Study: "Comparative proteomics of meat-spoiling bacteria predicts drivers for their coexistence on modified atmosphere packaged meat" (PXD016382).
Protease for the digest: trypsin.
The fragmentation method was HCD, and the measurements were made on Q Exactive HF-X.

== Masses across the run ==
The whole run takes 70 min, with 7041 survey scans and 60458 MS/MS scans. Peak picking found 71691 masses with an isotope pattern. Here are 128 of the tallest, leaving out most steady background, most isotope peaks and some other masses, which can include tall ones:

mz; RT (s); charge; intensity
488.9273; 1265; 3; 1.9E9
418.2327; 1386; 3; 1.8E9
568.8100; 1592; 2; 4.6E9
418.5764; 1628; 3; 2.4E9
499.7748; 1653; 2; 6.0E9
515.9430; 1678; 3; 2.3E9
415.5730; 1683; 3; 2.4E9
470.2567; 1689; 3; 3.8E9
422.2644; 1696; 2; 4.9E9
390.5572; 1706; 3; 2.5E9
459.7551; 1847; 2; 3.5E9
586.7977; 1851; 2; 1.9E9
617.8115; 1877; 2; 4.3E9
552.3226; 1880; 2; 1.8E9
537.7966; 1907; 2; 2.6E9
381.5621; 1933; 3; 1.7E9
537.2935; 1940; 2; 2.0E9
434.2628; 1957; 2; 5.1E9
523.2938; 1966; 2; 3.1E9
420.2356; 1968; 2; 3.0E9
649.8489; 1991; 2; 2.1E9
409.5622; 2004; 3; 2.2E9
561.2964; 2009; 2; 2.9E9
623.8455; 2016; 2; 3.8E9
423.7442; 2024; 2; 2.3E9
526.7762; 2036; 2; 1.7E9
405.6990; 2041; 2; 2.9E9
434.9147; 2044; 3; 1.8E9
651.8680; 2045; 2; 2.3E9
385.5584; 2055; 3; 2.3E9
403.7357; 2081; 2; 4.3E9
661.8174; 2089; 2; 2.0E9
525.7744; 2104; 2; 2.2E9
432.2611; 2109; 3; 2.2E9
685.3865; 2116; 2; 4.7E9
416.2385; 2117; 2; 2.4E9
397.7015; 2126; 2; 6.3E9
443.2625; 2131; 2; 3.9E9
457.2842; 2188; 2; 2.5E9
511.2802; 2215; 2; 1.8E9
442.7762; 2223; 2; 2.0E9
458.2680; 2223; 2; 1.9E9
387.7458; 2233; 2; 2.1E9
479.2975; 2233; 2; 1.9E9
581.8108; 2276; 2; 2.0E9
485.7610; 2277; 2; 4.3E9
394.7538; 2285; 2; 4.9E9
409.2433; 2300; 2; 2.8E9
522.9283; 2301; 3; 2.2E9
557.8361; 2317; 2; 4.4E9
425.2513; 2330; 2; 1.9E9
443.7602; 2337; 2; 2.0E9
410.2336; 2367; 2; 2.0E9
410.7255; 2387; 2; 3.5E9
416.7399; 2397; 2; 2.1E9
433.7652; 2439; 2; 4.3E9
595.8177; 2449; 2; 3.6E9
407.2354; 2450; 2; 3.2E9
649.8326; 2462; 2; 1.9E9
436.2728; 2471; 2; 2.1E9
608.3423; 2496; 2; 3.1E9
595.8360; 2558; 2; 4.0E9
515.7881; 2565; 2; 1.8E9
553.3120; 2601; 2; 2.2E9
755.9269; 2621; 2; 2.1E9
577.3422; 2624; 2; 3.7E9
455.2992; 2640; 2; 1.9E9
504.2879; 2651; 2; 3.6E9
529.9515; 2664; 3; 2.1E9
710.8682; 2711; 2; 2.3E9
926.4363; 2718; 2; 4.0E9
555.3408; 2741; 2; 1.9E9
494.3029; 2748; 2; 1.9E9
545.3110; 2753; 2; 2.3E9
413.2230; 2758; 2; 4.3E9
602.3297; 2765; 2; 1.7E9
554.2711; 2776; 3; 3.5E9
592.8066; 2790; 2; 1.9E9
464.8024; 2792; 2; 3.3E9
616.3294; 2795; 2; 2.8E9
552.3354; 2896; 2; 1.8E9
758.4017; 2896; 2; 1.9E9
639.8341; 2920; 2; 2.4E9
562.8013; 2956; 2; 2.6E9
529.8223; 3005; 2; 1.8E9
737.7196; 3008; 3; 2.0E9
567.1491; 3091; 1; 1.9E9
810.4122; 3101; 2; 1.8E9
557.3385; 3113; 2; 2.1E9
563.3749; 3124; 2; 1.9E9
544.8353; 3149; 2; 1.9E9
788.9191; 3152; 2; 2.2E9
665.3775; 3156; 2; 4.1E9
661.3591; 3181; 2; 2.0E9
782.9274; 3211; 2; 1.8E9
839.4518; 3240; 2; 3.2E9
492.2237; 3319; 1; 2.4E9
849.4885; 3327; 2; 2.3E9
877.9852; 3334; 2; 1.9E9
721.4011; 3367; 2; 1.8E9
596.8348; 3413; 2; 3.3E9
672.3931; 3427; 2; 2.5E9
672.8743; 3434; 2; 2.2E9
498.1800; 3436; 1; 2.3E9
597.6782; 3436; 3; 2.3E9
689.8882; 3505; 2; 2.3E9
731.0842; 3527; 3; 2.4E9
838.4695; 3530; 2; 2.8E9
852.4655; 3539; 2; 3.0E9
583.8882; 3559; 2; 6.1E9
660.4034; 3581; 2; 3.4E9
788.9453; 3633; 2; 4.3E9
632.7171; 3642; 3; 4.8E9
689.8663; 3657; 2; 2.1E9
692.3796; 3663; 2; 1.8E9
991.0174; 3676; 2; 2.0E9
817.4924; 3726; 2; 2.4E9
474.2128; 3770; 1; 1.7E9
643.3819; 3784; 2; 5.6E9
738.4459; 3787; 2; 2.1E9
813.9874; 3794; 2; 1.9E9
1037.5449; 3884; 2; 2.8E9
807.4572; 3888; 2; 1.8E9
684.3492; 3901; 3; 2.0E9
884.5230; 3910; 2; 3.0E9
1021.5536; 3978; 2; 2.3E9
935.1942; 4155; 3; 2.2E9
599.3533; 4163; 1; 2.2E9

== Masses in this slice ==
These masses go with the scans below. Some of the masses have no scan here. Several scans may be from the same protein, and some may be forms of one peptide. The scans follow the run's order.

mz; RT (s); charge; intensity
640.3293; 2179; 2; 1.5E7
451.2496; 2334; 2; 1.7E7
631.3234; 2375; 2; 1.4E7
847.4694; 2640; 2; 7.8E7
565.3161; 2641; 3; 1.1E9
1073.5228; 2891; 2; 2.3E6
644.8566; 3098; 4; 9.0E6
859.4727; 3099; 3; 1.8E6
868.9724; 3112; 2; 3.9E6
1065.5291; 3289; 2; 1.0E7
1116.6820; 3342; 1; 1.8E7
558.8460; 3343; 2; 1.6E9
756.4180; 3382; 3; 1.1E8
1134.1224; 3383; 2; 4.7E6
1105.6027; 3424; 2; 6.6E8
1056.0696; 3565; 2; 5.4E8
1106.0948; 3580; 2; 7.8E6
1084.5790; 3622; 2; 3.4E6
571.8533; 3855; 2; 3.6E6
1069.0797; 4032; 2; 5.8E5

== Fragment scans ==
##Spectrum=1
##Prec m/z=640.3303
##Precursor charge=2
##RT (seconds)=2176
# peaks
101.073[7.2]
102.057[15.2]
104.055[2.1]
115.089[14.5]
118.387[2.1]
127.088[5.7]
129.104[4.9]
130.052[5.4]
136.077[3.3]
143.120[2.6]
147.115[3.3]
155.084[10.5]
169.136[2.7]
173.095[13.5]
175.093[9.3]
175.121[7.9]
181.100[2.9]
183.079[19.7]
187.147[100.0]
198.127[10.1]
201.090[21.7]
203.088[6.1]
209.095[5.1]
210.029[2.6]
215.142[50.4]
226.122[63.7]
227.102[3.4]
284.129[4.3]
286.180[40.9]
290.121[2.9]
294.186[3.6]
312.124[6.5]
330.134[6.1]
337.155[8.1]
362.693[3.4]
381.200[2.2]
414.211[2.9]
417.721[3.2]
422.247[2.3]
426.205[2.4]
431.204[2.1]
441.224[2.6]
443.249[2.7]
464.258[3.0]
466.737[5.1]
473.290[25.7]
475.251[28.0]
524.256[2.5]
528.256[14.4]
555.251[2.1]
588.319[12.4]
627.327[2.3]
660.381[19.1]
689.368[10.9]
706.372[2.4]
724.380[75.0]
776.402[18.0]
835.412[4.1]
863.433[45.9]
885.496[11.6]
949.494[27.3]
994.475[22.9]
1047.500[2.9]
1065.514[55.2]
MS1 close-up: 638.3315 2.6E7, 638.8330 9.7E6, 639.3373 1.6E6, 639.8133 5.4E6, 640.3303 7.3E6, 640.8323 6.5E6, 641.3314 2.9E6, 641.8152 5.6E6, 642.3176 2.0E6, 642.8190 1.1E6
First choice: TIAMSSTDGLQR (confidence 99%)
Protein: ATP synthase subunit beta (atpD, A0A2X0QPK8)
Peaks accounted for:
mz,ion
101.073,imm(Q)
104.055,imm(M)
175.093,int AM-CO
175.121,y1
187.147,a2
203.088,int AM
215.142,b2
286.180,b3
290.121,int AMS
473.290,y4
524.256,y10-H2O++
588.319,y5
689.368,y6
776.402,y7
863.433,y8
994.475,y9
1047.500,y10-H2O
1065.514,y10
Likely interfering peptide: EAEPQPVSM[+15.9949]FK, 2+, precursor 639.82. Ions: y1 147.115, b2 201.090, y2 294.186, b3 330.134, y3 441.224, y4 528.256, b5 555.251, y5 627.327, y6 724.380, y8 949.494

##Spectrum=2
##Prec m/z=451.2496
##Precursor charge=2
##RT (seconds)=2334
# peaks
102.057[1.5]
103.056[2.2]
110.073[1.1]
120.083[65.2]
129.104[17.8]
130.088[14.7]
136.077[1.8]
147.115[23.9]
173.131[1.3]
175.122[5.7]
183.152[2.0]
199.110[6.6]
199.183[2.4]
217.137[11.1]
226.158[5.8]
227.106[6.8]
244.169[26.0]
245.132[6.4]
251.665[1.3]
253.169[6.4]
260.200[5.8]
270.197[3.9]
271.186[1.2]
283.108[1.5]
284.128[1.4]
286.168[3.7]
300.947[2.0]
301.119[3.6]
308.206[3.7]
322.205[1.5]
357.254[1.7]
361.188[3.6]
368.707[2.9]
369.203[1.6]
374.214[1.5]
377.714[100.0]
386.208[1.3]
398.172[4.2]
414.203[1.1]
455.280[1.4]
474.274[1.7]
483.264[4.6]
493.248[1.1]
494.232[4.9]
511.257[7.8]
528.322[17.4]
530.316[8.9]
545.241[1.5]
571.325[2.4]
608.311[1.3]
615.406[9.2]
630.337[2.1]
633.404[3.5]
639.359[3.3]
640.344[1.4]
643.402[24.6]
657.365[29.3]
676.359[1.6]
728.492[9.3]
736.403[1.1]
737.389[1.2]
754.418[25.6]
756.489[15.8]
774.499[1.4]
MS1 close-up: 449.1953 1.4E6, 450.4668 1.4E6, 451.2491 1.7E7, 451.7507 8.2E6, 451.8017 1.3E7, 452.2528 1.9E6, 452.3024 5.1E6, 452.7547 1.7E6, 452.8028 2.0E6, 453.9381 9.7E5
First choice: FPEGNLPK (confidence 99%)
Protein: ATP synthase subunit beta (atpD, A0A2X0QPK8)
Peaks accounted for:
mz,ion
102.057,imm(E)
120.083,imm(F)
129.104,y1-H2O
130.088,y1-NH3
147.115,y1
199.110,int PE-CO
217.137,a2
226.158,y2-H2O
227.106,int PE
244.169,y2
245.132,b2
283.108,int EGN-H2O
284.128,int PEG
301.119,int EGN
357.254,y3
368.707,y7-H2O++
369.203,y7-NH3++
377.714,y7++
398.172,int PEGN
414.203,int EGNL
511.257,int PEGNL
528.322,y5
545.241,b5
608.311,int PEGNLP
639.359,y6-H2O
640.344,y6-NH3
657.365,y6
736.403,y7-H2O
737.389,y7-NH3
754.418,y7

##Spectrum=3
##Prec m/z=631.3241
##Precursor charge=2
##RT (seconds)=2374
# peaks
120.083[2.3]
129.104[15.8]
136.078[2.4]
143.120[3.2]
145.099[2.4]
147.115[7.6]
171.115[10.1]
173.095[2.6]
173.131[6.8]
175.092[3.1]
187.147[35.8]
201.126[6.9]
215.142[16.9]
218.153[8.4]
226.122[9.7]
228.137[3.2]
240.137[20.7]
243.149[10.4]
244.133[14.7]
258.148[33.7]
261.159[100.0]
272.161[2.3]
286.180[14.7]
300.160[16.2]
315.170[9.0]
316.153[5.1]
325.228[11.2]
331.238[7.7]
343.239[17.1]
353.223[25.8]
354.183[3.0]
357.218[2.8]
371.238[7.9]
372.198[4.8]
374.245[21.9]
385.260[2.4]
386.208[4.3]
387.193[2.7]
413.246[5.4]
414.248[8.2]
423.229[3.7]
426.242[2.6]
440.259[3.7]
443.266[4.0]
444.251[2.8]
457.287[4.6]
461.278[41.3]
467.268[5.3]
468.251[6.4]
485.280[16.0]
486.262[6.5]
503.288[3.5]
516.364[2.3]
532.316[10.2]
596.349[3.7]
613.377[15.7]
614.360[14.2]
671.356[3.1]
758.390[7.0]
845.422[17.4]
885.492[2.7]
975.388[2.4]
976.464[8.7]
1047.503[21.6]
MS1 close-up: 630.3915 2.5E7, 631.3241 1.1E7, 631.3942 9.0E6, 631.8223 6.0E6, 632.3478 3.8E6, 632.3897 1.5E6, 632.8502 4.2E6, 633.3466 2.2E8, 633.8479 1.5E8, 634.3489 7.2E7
First choice: TIAMSSTD[-18.0106]GLQR (confidence 20%); TIAMSST[-18.0106]DGLQR (confidence 15%); none of these (confidence 65%)
These differ only in where the modification sits.
Protein: ATP synthase subunit beta (atpD, A0A2X0QPK8), if the peptide is right
Peaks accounted for (first sequence):
mz,ion
187.147,a2
215.142,b2
286.180,b3
671.356,y6
758.390,y7
845.422,y8
976.464,y9
1047.503,y10

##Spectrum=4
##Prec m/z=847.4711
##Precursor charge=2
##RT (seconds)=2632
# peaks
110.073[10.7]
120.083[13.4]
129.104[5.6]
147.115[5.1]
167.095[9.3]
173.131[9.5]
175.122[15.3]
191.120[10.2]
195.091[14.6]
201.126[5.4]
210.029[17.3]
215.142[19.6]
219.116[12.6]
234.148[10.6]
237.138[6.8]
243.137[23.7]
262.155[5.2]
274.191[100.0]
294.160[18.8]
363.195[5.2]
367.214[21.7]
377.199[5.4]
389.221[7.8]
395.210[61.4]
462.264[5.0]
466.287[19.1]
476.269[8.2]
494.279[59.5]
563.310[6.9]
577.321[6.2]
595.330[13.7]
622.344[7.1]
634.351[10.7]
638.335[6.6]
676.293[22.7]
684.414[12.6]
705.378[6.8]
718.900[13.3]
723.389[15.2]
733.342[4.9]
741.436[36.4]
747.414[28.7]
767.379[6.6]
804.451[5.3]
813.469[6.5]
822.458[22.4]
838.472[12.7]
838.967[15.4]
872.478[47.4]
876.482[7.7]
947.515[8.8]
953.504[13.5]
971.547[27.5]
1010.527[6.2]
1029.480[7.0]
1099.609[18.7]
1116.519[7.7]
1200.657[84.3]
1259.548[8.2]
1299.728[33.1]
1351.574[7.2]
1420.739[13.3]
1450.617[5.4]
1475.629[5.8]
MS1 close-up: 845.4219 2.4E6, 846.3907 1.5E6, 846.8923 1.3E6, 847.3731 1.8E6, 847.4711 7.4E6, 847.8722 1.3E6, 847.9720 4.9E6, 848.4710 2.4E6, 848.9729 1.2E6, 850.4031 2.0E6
First choice: TVGHVTQVMGPVVDVR (confidence 99%)
Protein: ATP synthase subunit beta (atpD, A0A2X0QPK8)
Peaks accounted for:
mz,ion
110.073,imm(H)
167.095,int GH-CO
173.131,a2
175.122,y1
195.091,int GH
201.126,b2
237.138,int HV
274.191,y2
294.160,int VGH
367.214,a4
377.199,b4-H2O
389.221,y3
395.210,b4
466.287,a5
476.269,b5-H2O
494.279,b5
577.321,b6-H2O
595.330,b6
684.414,y6
705.378,b7-H2O
718.900,y13++
723.389,b7
741.436,y7
747.414,y14++
804.451,b8-H2O
822.458,b8
872.478,y8
953.504,b9
971.547,y9
1010.527,b10
1099.609,y10
1200.657,y11
1299.728,y12
1420.739,b14

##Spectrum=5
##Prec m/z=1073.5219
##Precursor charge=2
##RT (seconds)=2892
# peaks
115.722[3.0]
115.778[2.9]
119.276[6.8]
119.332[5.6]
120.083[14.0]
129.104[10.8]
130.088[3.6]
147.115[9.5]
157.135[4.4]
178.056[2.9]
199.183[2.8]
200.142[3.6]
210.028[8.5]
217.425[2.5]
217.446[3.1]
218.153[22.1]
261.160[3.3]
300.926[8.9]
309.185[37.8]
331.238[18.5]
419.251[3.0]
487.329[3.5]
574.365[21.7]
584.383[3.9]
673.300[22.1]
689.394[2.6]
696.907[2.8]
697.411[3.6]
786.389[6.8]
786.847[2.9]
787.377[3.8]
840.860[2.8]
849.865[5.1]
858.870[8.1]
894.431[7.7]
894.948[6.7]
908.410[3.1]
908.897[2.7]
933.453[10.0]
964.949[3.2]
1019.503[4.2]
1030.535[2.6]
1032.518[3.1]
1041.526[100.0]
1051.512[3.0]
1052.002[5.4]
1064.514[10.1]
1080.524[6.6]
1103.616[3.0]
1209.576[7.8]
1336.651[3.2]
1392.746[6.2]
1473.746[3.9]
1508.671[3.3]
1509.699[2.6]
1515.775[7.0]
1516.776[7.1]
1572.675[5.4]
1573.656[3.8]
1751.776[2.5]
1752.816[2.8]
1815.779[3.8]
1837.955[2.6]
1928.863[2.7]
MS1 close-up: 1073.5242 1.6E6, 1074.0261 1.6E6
First choice: TREGNDLFFEM[+15.9949]TDSGVIAK (confidence 99%)
Protein: ATP synthase subunit beta (atpD, A0A2X0QPK8)
Peaks accounted for:
mz,ion
120.083,imm(F)
129.104,y1-H2O
130.088,y1-NH3
147.115,y1
200.142,y2-H2O
218.153,y2
331.238,y3
487.329,y5
574.365,y6
673.300,b6
689.394,y7
786.389,b7
786.847,b13++
849.865,b15-H2O++
858.870,b15++
908.410,b16++
933.453,b8
964.949,b17++
1041.526,p-CH4SO++
1064.514,p-H2O++
1080.524,b9
1209.576,b10
1473.746,y13
1572.675,b13

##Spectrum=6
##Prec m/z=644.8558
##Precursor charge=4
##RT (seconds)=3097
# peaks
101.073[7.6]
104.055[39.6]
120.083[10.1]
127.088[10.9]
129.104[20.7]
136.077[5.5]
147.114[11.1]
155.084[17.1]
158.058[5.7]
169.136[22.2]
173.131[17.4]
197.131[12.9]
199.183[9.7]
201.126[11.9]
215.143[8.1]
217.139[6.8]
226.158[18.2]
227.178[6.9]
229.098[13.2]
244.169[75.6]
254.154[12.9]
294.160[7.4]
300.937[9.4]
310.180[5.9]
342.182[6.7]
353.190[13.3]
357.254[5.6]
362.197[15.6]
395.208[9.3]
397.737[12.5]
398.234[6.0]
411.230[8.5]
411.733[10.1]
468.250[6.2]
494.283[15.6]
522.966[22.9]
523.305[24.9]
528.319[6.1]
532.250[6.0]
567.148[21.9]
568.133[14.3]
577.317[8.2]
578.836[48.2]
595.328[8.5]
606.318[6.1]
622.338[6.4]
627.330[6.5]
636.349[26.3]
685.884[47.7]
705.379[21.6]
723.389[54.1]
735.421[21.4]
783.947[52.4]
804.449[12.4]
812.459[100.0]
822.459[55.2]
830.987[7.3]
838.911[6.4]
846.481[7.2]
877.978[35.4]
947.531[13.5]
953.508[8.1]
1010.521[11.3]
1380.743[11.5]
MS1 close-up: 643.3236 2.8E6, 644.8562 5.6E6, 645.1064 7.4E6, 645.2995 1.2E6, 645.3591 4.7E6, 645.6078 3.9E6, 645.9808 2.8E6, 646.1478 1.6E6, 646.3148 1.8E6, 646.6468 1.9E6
Against scan 4, the neutral mass is about 882.47 Da heavier. Recurring here: that scan's b2, b4, b5, b6, b7, b8, b9 and b10.
First choice: TVGHVTQVMGPVVDVRFPEGNLPK (confidence 99%)
Protein: ATP synthase subunit beta (atpD, A0A2X0QPK8)
Peaks accounted for:
mz,ion
101.073,imm(Q)
104.055,imm(M)
120.083,imm(F)
127.088,int GP-CO
129.104,y1-H2O
147.114,y1
155.084,int GP
169.136,int PV-CO
173.131,a2
197.131,int PV
201.126,b2
226.158,y2-H2O
244.169,y2
254.154,int GPV
294.160,int VGH
353.190,b7-H2O++
357.254,y3
362.197,b7++
395.208,b4
411.230,int PVVD
411.733,b8++
468.250,b9-H2O++
494.283,b5
522.966,y14+++
523.305,y14+++ isotope
528.319,y5
577.317,b6-H2O
578.836,y10++
595.328,b6
636.349,y11++
685.884,y12++
705.379,b7-H2O
723.389,b7
735.421,y13++
783.947,y14++
804.449,b8-H2O
812.459,y15++
822.459,b8
877.978,y16++
953.508,b9
1010.521,b10

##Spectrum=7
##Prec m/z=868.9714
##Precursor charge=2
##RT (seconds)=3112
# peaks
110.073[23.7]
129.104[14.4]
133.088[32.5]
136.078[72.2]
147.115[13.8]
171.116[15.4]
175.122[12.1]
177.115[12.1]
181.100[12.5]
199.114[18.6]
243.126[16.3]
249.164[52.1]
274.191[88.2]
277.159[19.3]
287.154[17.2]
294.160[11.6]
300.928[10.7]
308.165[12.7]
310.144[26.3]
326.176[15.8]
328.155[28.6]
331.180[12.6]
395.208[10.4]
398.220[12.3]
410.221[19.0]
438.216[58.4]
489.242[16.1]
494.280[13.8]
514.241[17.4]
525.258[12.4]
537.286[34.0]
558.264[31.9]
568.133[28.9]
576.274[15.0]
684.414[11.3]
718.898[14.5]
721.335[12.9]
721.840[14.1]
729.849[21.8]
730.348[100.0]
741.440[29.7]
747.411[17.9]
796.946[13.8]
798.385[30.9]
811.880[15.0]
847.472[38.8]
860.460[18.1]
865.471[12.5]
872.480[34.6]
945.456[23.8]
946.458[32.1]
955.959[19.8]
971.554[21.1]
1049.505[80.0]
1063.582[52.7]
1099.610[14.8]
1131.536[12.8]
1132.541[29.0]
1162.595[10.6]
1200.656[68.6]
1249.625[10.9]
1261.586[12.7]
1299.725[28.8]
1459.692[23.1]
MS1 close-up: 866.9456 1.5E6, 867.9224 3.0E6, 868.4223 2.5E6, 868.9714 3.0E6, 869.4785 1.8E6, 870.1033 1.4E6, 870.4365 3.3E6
Compared with scan 4, the neutral mass is about 43.00 Da heavier. Shared peaks include scan 4's y7, y8, y9, y10, y11, y12, y13++ and y14++. Moved by the same mass: scan 4's b4 to 438.216, b5 to 537.286, b8 to 865.471.
First choice: [+43.0058]-TVGHVTQVMGPVVDVR (confidence 85%); none of these (confidence 15%)
Protein: ATP synthase subunit beta (atpD, A0A2X0QPK8)
Peaks accounted for:
mz,ion
110.073,imm(H)
175.122,y1
274.191,y2
294.160,int VGH
395.208,int GHVT
410.221,a4
438.216,b4
537.286,b5
684.414,y6
718.898,y13++
741.440,y7
747.411,y14++
796.946,y15++
860.460,p-NH3++
865.471,b8
872.480,y8
971.554,y9
1099.610,y10
1200.656,y11
1299.725,y12

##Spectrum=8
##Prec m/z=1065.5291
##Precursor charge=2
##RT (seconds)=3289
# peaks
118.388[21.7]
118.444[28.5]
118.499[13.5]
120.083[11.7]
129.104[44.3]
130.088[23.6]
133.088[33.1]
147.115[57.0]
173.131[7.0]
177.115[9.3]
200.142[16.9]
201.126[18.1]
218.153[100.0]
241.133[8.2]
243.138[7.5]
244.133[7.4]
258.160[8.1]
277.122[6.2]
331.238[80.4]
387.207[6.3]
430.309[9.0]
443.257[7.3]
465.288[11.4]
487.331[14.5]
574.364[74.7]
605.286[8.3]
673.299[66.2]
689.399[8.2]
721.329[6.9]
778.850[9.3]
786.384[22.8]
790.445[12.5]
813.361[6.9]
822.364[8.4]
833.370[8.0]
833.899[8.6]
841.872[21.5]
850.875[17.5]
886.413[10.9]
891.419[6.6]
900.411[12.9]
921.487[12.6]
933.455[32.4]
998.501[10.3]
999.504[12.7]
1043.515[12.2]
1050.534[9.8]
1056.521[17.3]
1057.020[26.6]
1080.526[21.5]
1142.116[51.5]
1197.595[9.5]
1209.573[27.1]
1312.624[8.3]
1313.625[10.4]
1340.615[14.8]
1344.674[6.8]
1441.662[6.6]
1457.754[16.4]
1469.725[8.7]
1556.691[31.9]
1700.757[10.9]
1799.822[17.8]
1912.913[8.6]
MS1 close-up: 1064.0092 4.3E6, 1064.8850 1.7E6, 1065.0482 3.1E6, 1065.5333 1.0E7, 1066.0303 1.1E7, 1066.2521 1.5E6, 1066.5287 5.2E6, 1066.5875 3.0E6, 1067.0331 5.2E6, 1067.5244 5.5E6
Against scan 5, this peptide measures about 15.99 Da lighter. The peaks in common include that scan's b9, b10, y1, y2, y3, y5, y6 and y7. Moved by the same mass, divided by the ion's charge: that scan's b13 to 1556.691, b13++ to 778.850, b15++ to 850.875, b16++ to 900.411, y13 to 1457.754.
First choice: TREGNDLFFEMTDSGVIAK (confidence 99%)
Protein: ATP synthase subunit beta (atpD, A0A2X0QPK8)
Peaks accounted for:
mz,ion
120.083,imm(F)
129.104,y1-H2O
130.088,y1-NH3
147.115,y1
200.142,y2-H2O
201.126,y2-NH3
218.153,y2
241.133,b2-NH3
244.133,int SGV
258.160,b2
277.122,int FE
331.238,y3
387.207,b3
430.309,y4
487.331,y5
574.364,y6
605.286,b10++
673.299,b6
689.399,y7
721.329,b12++
778.850,b13++
786.384,b7
790.445,y8
813.361,b14-H2O++
822.364,b14++
841.872,b15-H2O++
850.875,b15++
900.411,b16++
921.487,y9
933.455,b8
1050.534,y10
1056.521,p-H2O++
1057.020,p-NH3++
1080.526,b9
1197.595,y11
1209.573,b10
1312.624,a11
1313.625,a11 isotope
1340.615,b11
1344.674,y12
1441.662,b12
1457.754,y13
1556.691,b13
1700.757,b15
1799.822,b16
1912.913,b17

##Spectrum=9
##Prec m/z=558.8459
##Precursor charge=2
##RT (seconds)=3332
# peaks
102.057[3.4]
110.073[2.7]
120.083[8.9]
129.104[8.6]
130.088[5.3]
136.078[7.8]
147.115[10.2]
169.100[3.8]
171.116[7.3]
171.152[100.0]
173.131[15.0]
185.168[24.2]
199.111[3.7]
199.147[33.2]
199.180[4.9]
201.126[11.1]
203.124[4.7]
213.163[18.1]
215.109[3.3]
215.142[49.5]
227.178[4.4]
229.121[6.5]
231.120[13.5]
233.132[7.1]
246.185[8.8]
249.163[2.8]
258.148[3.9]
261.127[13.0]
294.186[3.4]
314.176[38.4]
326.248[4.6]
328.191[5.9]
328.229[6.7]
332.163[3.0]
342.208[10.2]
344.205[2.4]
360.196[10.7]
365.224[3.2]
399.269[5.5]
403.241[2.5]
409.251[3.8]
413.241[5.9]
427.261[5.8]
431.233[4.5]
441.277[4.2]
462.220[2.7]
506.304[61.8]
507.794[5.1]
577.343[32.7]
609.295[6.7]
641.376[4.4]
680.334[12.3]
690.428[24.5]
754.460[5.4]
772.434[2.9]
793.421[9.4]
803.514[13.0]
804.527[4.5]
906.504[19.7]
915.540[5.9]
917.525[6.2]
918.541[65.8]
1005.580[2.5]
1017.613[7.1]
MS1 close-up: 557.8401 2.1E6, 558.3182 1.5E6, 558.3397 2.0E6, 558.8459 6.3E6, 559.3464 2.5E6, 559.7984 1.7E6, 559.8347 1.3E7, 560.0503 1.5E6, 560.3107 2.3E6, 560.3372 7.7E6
First choice: VVDLLAPYVK (confidence 99%)
Protein: ATP synthase subunit beta (atpD, A0A2X0QPK8)
Peaks accounted for:
mz,ion
129.104,y1-H2O
130.088,y1-NH3
136.078,imm(Y)
147.115,y1
169.100,int AP
171.152,a2
199.147,b2
201.126,int DL-CO
227.178,int LL
229.121,int DL
233.132,int PY-CO
246.185,y2
261.127,int PY
314.176,b3
328.191,int VDL
332.163,int APY
342.208,int DLL
360.196,int PYV
409.251,y3
427.261,b4
431.233,int APYV
441.277,int VDLL
506.304,y4
577.343,y5
690.428,y6
803.514,y7
918.541,y8
1017.613,y9
Likely interfering peptide: IVLLAFGEEK, 2+, precursor 559.84. Ions: b2 213.163, b3 326.248, y5 609.295, y6 680.334, y7 793.421, y8 906.504, y9 1005.580

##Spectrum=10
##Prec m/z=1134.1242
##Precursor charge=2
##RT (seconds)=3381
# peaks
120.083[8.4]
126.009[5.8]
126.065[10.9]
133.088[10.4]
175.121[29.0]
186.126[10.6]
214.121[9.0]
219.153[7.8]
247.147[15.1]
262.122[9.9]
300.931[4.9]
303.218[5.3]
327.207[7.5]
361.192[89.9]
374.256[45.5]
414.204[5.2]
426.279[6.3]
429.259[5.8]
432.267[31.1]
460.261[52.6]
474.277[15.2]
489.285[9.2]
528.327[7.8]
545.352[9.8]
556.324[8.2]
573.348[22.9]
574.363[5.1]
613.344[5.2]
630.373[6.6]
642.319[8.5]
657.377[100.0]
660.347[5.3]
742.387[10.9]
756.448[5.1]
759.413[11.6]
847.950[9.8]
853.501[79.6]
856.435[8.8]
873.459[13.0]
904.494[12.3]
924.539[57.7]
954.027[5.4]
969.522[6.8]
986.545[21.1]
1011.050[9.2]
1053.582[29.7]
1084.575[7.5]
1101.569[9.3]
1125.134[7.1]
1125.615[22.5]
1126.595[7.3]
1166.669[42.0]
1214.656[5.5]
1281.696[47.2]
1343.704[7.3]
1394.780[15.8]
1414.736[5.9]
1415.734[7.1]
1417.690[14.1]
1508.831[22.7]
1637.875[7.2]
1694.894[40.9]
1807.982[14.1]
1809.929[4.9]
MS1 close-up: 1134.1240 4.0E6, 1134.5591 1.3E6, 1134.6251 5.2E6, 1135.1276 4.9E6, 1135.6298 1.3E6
First choice: VFNVLGENIDLEAPVPADAKR (confidence 99%)
Protein: ATP synthase subunit beta (atpD, A0A2X0QPK8)
Peaks accounted for:
mz,ion
120.083,imm(F)
175.121,y1
186.126,int NV-CO
214.121,int NV
219.153,a2
247.147,b2
262.122,int FN
303.218,y2
327.207,int NVL
361.192,b3
374.256,y3
414.204,int LGEN
432.267,a4
460.261,b4
474.277,int FNVL
489.285,y4
545.352,a5
556.324,b5-NH3
573.348,b5
613.344,b6-NH3
630.373,b6
657.377,y6
742.387,b7-NH3
756.448,y7
759.413,b7
847.950,y16++
853.501,y8
856.435,b8-NH3
873.459,b8
904.494,y17++
924.539,y9
954.027,y18++
969.522,b9-NH3
986.545,b9
1011.050,y19++
1053.582,y10
1101.569,b10
1125.615,p-NH3++
1166.669,y11
1214.656,b11
1281.696,y12
1343.704,b12
1394.780,y13
1414.736,b13
1415.734,b13 isotope
1508.831,y14
1637.875,y15
1694.894,y16
1807.982,y17

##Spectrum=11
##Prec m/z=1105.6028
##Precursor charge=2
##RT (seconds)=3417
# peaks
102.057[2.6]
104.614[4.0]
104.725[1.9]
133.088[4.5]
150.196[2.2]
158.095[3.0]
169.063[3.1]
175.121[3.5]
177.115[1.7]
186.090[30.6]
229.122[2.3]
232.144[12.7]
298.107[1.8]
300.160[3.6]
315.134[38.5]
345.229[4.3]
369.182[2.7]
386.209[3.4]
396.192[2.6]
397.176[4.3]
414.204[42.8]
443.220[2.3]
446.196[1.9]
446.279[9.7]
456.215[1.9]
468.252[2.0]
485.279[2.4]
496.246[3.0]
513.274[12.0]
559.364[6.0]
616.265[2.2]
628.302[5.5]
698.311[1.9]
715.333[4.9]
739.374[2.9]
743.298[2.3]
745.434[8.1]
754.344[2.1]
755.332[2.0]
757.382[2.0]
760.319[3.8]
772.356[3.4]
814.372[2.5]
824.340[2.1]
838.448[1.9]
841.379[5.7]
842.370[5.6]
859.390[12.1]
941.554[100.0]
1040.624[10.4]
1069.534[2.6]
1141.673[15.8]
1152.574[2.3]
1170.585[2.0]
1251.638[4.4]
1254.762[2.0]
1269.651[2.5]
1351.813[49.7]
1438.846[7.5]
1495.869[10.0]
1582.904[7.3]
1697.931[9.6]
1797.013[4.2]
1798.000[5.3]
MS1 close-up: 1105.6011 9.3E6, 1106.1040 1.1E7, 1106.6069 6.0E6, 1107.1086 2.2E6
First choice: NAEVVDSGSPITVPVGEITLGR (confidence 99%)
Protein: ATP synthase subunit beta (atpD, A0A2X0QPK8)
Peaks accounted for:
mz,ion
102.057,imm(E)
158.095,a2
169.063,b2-NH3
175.121,y1
186.090,b2
229.122,int EV
232.144,y2
298.107,b3-NH3
300.160,int AEV
315.134,b3
345.229,y3
386.209,a4
396.192,b4-H2O
397.176,b4-NH3
414.204,b4
443.220,int EVVD
446.279,y4
485.279,a5
496.246,b5-NH3
513.274,b5
559.364,y5
628.302,b6
698.311,b7-NH3
715.333,b7
745.434,y7
754.344,b8-H2O
755.332,b8-NH3
772.356,b8
841.379,b9-H2O
842.370,b9-NH3
859.390,b9
941.554,y9
1040.624,y10
1069.534,b11
1141.673,y11
1152.574,b12-H2O
1170.585,b12
1251.638,b13-H2O
1254.762,y12
1269.651,b13
1351.813,y13
1438.846,y14
1495.869,y15
1582.904,y16
1697.931,y17
1797.013,y18

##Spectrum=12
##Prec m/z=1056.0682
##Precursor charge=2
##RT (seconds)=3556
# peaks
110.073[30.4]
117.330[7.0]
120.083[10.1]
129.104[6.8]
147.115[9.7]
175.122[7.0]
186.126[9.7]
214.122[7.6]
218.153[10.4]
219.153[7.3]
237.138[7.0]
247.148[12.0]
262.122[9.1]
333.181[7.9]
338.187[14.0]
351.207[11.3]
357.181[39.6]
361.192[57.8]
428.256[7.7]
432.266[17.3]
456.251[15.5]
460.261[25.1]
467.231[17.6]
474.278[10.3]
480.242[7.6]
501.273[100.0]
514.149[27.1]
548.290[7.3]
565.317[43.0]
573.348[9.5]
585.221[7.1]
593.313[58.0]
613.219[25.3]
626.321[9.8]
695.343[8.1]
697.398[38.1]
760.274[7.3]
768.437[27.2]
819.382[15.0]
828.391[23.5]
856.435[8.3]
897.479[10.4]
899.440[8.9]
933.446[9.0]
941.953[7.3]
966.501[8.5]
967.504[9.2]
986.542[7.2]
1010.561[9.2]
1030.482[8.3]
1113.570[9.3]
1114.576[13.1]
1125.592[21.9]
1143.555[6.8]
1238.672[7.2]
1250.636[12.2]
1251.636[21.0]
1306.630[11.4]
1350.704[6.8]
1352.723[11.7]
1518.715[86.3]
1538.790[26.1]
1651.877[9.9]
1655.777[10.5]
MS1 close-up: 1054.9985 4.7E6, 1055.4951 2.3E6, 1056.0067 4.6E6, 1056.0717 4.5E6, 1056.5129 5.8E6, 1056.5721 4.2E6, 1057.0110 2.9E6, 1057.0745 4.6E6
Compared with scan 10, this peptide measures about 156.11 Da lighter. The peaks in common include that scan's b2, b3, b4, b5 and b9. Shifted by that mass: that scan's y4 to 333.181 (y3 here), y6 to 501.273 (y5 here), y8 to 697.398 (y7 here), y9 to 768.437 (y8 here), y10 to 897.479 (y9 here).
First choice: VFNVLGENIDLEAPVPADAK (confidence 99%)
Protein: ATP synthase subunit beta (atpD, A0A2X0QPK8)
Peaks accounted for:
mz,ion
120.083,imm(F)
129.104,y1-H2O
147.115,y1
218.153,y2
219.153,a2
247.148,b2
333.181,y3
357.181,int ENI
361.192,b3
432.266,a4
456.251,int NIDL
460.261,b4
474.278,int FNVL
501.273,y5
573.348,b5
697.398,y7
768.437,y8
856.435,b8-NH3
897.479,y9
986.542,b9
1010.561,y10
1125.592,y11
1238.672,y12
1352.723,y13
1538.790,y15
1651.877,y16

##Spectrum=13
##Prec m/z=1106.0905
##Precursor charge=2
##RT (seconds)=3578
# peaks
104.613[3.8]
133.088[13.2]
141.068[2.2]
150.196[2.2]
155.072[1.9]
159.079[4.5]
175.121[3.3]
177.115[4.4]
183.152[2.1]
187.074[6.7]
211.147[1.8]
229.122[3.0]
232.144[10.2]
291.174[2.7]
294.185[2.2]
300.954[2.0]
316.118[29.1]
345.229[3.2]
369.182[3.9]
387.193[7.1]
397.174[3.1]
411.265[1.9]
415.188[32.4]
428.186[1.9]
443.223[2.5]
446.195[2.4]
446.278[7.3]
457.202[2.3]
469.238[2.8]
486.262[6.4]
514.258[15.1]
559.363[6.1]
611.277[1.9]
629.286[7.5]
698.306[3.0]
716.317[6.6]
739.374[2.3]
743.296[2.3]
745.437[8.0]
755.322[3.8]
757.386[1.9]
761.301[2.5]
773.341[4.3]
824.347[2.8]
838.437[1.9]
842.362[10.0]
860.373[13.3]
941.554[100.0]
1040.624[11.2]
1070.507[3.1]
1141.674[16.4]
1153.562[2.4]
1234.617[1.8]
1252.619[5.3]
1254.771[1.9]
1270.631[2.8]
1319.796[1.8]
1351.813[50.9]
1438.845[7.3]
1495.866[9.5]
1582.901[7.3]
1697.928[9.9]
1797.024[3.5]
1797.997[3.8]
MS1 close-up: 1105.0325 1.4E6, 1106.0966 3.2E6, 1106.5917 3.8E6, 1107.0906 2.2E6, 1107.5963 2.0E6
Against scan 11, the neutral mass is about 0.98 Da heavier. The peaks in common include that scan's y9, y10, y11, y13, y14, y15, y16 and y17. Shifted by that mass: that scan's b3 to 316.118, b4 to 415.188, b5 to 514.258, b6 to 629.286, b7 to 716.317.
First choice: N[+0.9840]AEVVDSGSPITVPVGEITLGR (confidence 99%)
Protein: ATP synthase subunit beta (atpD, A0A2X0QPK8)
Peaks accounted for:
mz,ion
159.079,a2
175.121,y1
183.152,int PI-CO
187.074,b2
211.147,int PI
229.122,int EV
232.144,y2
316.118,b3
345.229,y3
387.193,a4
397.174,b4-H2O
411.265,int PITV
415.188,b4
446.278,y4
486.262,a5
514.258,b5
559.363,y5
611.277,b6-H2O
629.286,b6
698.306,b7-H2O
716.317,b7
745.437,y7
773.341,b8
842.362,b9-H2O
860.373,b9
941.554,y9
1040.624,y10
1070.507,b11
1141.674,y11
1153.562,b12-H2O
1252.619,b13-H2O
1270.631,b13
1351.813,y13
1438.845,y14
1495.866,y15
1582.901,y16
1697.928,y17

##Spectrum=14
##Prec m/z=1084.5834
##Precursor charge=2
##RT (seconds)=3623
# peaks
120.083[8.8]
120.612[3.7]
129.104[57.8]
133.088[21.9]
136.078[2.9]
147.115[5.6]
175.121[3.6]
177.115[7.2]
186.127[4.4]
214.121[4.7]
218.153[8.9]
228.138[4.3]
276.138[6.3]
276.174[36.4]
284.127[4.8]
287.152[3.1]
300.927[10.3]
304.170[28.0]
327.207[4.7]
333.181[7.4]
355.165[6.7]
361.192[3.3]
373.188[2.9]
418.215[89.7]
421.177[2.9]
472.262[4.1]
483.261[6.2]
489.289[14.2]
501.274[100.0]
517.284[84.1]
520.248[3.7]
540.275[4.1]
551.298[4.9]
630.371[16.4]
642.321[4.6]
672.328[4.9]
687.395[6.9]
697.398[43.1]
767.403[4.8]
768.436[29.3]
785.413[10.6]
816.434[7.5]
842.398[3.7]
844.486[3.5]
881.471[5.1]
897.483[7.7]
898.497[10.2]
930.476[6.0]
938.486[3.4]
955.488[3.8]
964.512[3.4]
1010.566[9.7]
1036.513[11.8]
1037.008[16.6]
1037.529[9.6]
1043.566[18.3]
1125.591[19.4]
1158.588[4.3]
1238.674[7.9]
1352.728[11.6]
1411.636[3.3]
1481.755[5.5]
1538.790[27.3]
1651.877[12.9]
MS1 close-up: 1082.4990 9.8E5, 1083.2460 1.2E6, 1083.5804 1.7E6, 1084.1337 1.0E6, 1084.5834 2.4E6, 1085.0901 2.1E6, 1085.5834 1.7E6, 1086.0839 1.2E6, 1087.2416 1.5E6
Relative to scan 12, this peptide measures about 57.03 Da heavier. The peaks in common include scan 12's y8, y9, y10, y11, y12, y13, y15 and y16. Shifted by that mass: scan 12's b2 to 304.170, b3 to 418.215, b4 to 517.284, b5 to 630.371, b9 to 1043.566.
First choice: [+57.0215]-VFNVLGENIDLEAPVPADAK (confidence 75%); none of these (confidence 25%)
Protein: ATP synthase subunit beta (atpD, A0A2X0QPK8), if the peptide is right
Peaks accounted for:
mz,ion
120.083,imm(F)
129.104,a1
147.115,y1
186.127,int NV-CO
214.121,int NV
218.153,y2
228.138,int NI
276.174,a2
284.127,int PAD
304.170,b2
327.207,int NVL
333.181,y3
355.165,int PADA
361.192,int FNV
418.215,b3
483.261,y5-H2O
489.289,a4
501.274,y5
517.284,b4
630.371,b5
687.395,b6
697.398,y7
768.436,y8
816.434,b7
897.483,y9
930.476,b8
1010.566,y10
1043.566,b9
1125.591,y11
1158.588,b10
1238.674,y12
1352.728,y13
1538.790,y15
1651.877,y16

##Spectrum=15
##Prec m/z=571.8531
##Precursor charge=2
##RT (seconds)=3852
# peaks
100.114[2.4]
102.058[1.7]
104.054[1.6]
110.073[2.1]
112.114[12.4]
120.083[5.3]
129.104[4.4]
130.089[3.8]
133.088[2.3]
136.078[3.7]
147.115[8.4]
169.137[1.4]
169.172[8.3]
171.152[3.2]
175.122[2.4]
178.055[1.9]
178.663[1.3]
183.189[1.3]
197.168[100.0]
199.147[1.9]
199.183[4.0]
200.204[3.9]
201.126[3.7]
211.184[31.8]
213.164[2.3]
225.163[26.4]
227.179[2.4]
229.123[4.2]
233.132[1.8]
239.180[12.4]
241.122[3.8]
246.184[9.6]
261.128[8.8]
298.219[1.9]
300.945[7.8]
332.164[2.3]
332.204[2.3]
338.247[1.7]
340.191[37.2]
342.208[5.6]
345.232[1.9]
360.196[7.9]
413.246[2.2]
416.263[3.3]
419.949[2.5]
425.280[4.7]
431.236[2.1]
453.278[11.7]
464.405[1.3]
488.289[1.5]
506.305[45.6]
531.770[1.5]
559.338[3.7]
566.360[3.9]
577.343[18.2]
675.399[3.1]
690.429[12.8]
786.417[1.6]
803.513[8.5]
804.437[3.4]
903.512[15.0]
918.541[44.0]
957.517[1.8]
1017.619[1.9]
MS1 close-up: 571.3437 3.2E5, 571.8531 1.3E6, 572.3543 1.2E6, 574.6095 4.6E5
Relative to scan 9, the neutral mass is about 26.01 Da heavier. Recurring here: that scan's y1, y2, y4, y5, y6, y7, y8 and y9. Moved by the same mass: scan 9's b2 to 225.163, b3 to 340.191, b4 to 453.278.
First choice: [+26.0157]-VVDLLAPYVK (confidence 90%)
Protein: ATP synthase subunit beta (atpD, A0A2X0QPK8)
Peaks accounted for:
mz,ion
129.104,y1-H2O
130.089,y1-NH3
136.078,imm(Y)
147.115,y1
197.168,a2
199.183,int LL-CO
201.126,int DL-CO
225.163,b2
227.179,int LL
229.123,int DL
233.132,int PY-CO
246.184,y2
261.128,int PY
298.219,int LLA
332.164,int APY
340.191,b3
342.208,int DLL
360.196,int PYV
413.246,int DLLA
425.280,a4
431.236,int APYV
453.278,b4
506.305,y4
566.360,b5
577.343,y5
690.429,y6
803.513,y7
918.541,y8
1017.619,y9

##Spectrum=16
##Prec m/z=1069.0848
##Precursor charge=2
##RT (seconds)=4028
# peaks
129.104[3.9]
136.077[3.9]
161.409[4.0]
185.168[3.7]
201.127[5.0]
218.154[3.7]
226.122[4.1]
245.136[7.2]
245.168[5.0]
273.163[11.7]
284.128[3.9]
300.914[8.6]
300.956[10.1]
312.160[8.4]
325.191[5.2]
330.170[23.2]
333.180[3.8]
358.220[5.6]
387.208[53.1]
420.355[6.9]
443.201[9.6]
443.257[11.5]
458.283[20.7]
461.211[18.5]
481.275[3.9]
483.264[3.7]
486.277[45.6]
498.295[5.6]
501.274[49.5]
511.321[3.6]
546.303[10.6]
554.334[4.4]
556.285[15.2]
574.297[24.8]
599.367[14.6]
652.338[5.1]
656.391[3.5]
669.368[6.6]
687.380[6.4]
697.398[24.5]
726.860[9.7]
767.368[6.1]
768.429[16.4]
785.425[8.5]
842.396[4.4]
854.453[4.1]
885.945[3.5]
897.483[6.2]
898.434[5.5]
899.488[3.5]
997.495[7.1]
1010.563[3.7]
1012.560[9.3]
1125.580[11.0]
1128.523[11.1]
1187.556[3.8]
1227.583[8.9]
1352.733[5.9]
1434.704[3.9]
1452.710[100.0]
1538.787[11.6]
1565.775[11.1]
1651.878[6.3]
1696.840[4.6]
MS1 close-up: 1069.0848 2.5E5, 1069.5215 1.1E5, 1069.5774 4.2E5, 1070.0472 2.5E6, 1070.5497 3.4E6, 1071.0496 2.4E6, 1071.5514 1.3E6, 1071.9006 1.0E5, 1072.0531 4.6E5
Compared with scan 12, the neutral mass is about 26.03 Da heavier. The peaks in common include that scan's y7, y8, y9, y10, y11, y13, y15 and y16. Shifted by that mass: scan 12's b5 to 599.367, b9 to 1012.560.
First choice: [+26.0157]-VFNVLGENIDLEAPVPADAK (confidence 90%)
Protein: ATP synthase subunit beta (atpD, A0A2X0QPK8)
Peaks accounted for:
mz,ion
129.104,y1-H2O
201.127,y2-NH3
218.154,y2
245.168,a2
273.163,b2
284.128,int PAD
333.180,y3
387.208,b3
458.283,a4
483.264,y5-H2O
486.277,b4
501.274,y5
599.367,b5
656.391,b6
697.398,y7
768.429,y8
785.425,b7
897.483,y9
1010.563,y10
1012.560,b9
1125.580,y11
1352.733,y13
1538.787,y15
1651.878,y16

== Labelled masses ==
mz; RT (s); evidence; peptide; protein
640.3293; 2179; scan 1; TIAMSSTDGLQR; atpD
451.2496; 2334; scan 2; FPEGNLPK; atpD
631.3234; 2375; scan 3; TIAMSSTD[-18.0106]GLQR (only a guess); atpD, if the peptide is right
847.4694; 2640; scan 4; TVGHVTQVMGPVVDVR; atpD
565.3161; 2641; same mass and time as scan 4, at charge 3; TVGHVTQVMGPVVDVR; atpD
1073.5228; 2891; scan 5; TREGNDLFFEM[+15.9949]TDSGVIAK; atpD
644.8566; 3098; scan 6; TVGHVTQVMGPVVDVRFPEGNLPK; atpD
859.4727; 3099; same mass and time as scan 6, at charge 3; TVGHVTQVMGPVVDVRFPEGNLPK; atpD
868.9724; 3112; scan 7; [+43.0058]-TVGHVTQVMGPVVDVR; atpD
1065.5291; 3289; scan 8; TREGNDLFFEMTDSGVIAK; atpD
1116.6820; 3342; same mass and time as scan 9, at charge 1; VVDLLAPYVK; atpD
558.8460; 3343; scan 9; VVDLLAPYVK; atpD
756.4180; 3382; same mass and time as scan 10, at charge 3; VFNVLGENIDLEAPVPADAKR; atpD
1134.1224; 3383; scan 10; VFNVLGENIDLEAPVPADAKR; atpD
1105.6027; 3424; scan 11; NAEVVDSGSPITVPVGEITLGR; atpD
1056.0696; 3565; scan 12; VFNVLGENIDLEAPVPADAK; atpD
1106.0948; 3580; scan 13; N[+0.9840]AEVVDSGSPITVPVGEITLGR; atpD
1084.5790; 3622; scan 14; [+57.0215]-VFNVLGENIDLEAPVPADAK (uncertain); atpD, if the peptide is right
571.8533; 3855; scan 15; [+26.0157]-VVDLLAPYVK; atpD
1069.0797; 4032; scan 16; [+26.0157]-VFNVLGENIDLEAPVPADAK; atpD

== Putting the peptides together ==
- Scans 1, 2, 4, 5, 6, 7, 8, 9, 10, 11, 12, 13, 15 and 16: 9 peptides of ATP synthase subunit beta (atpD, A0A2X0QPK8). These scans cover residues 12-35, 64-118, 144-153 and 195-213 of its 476 residues. Scans 3 and 14 may belong here too.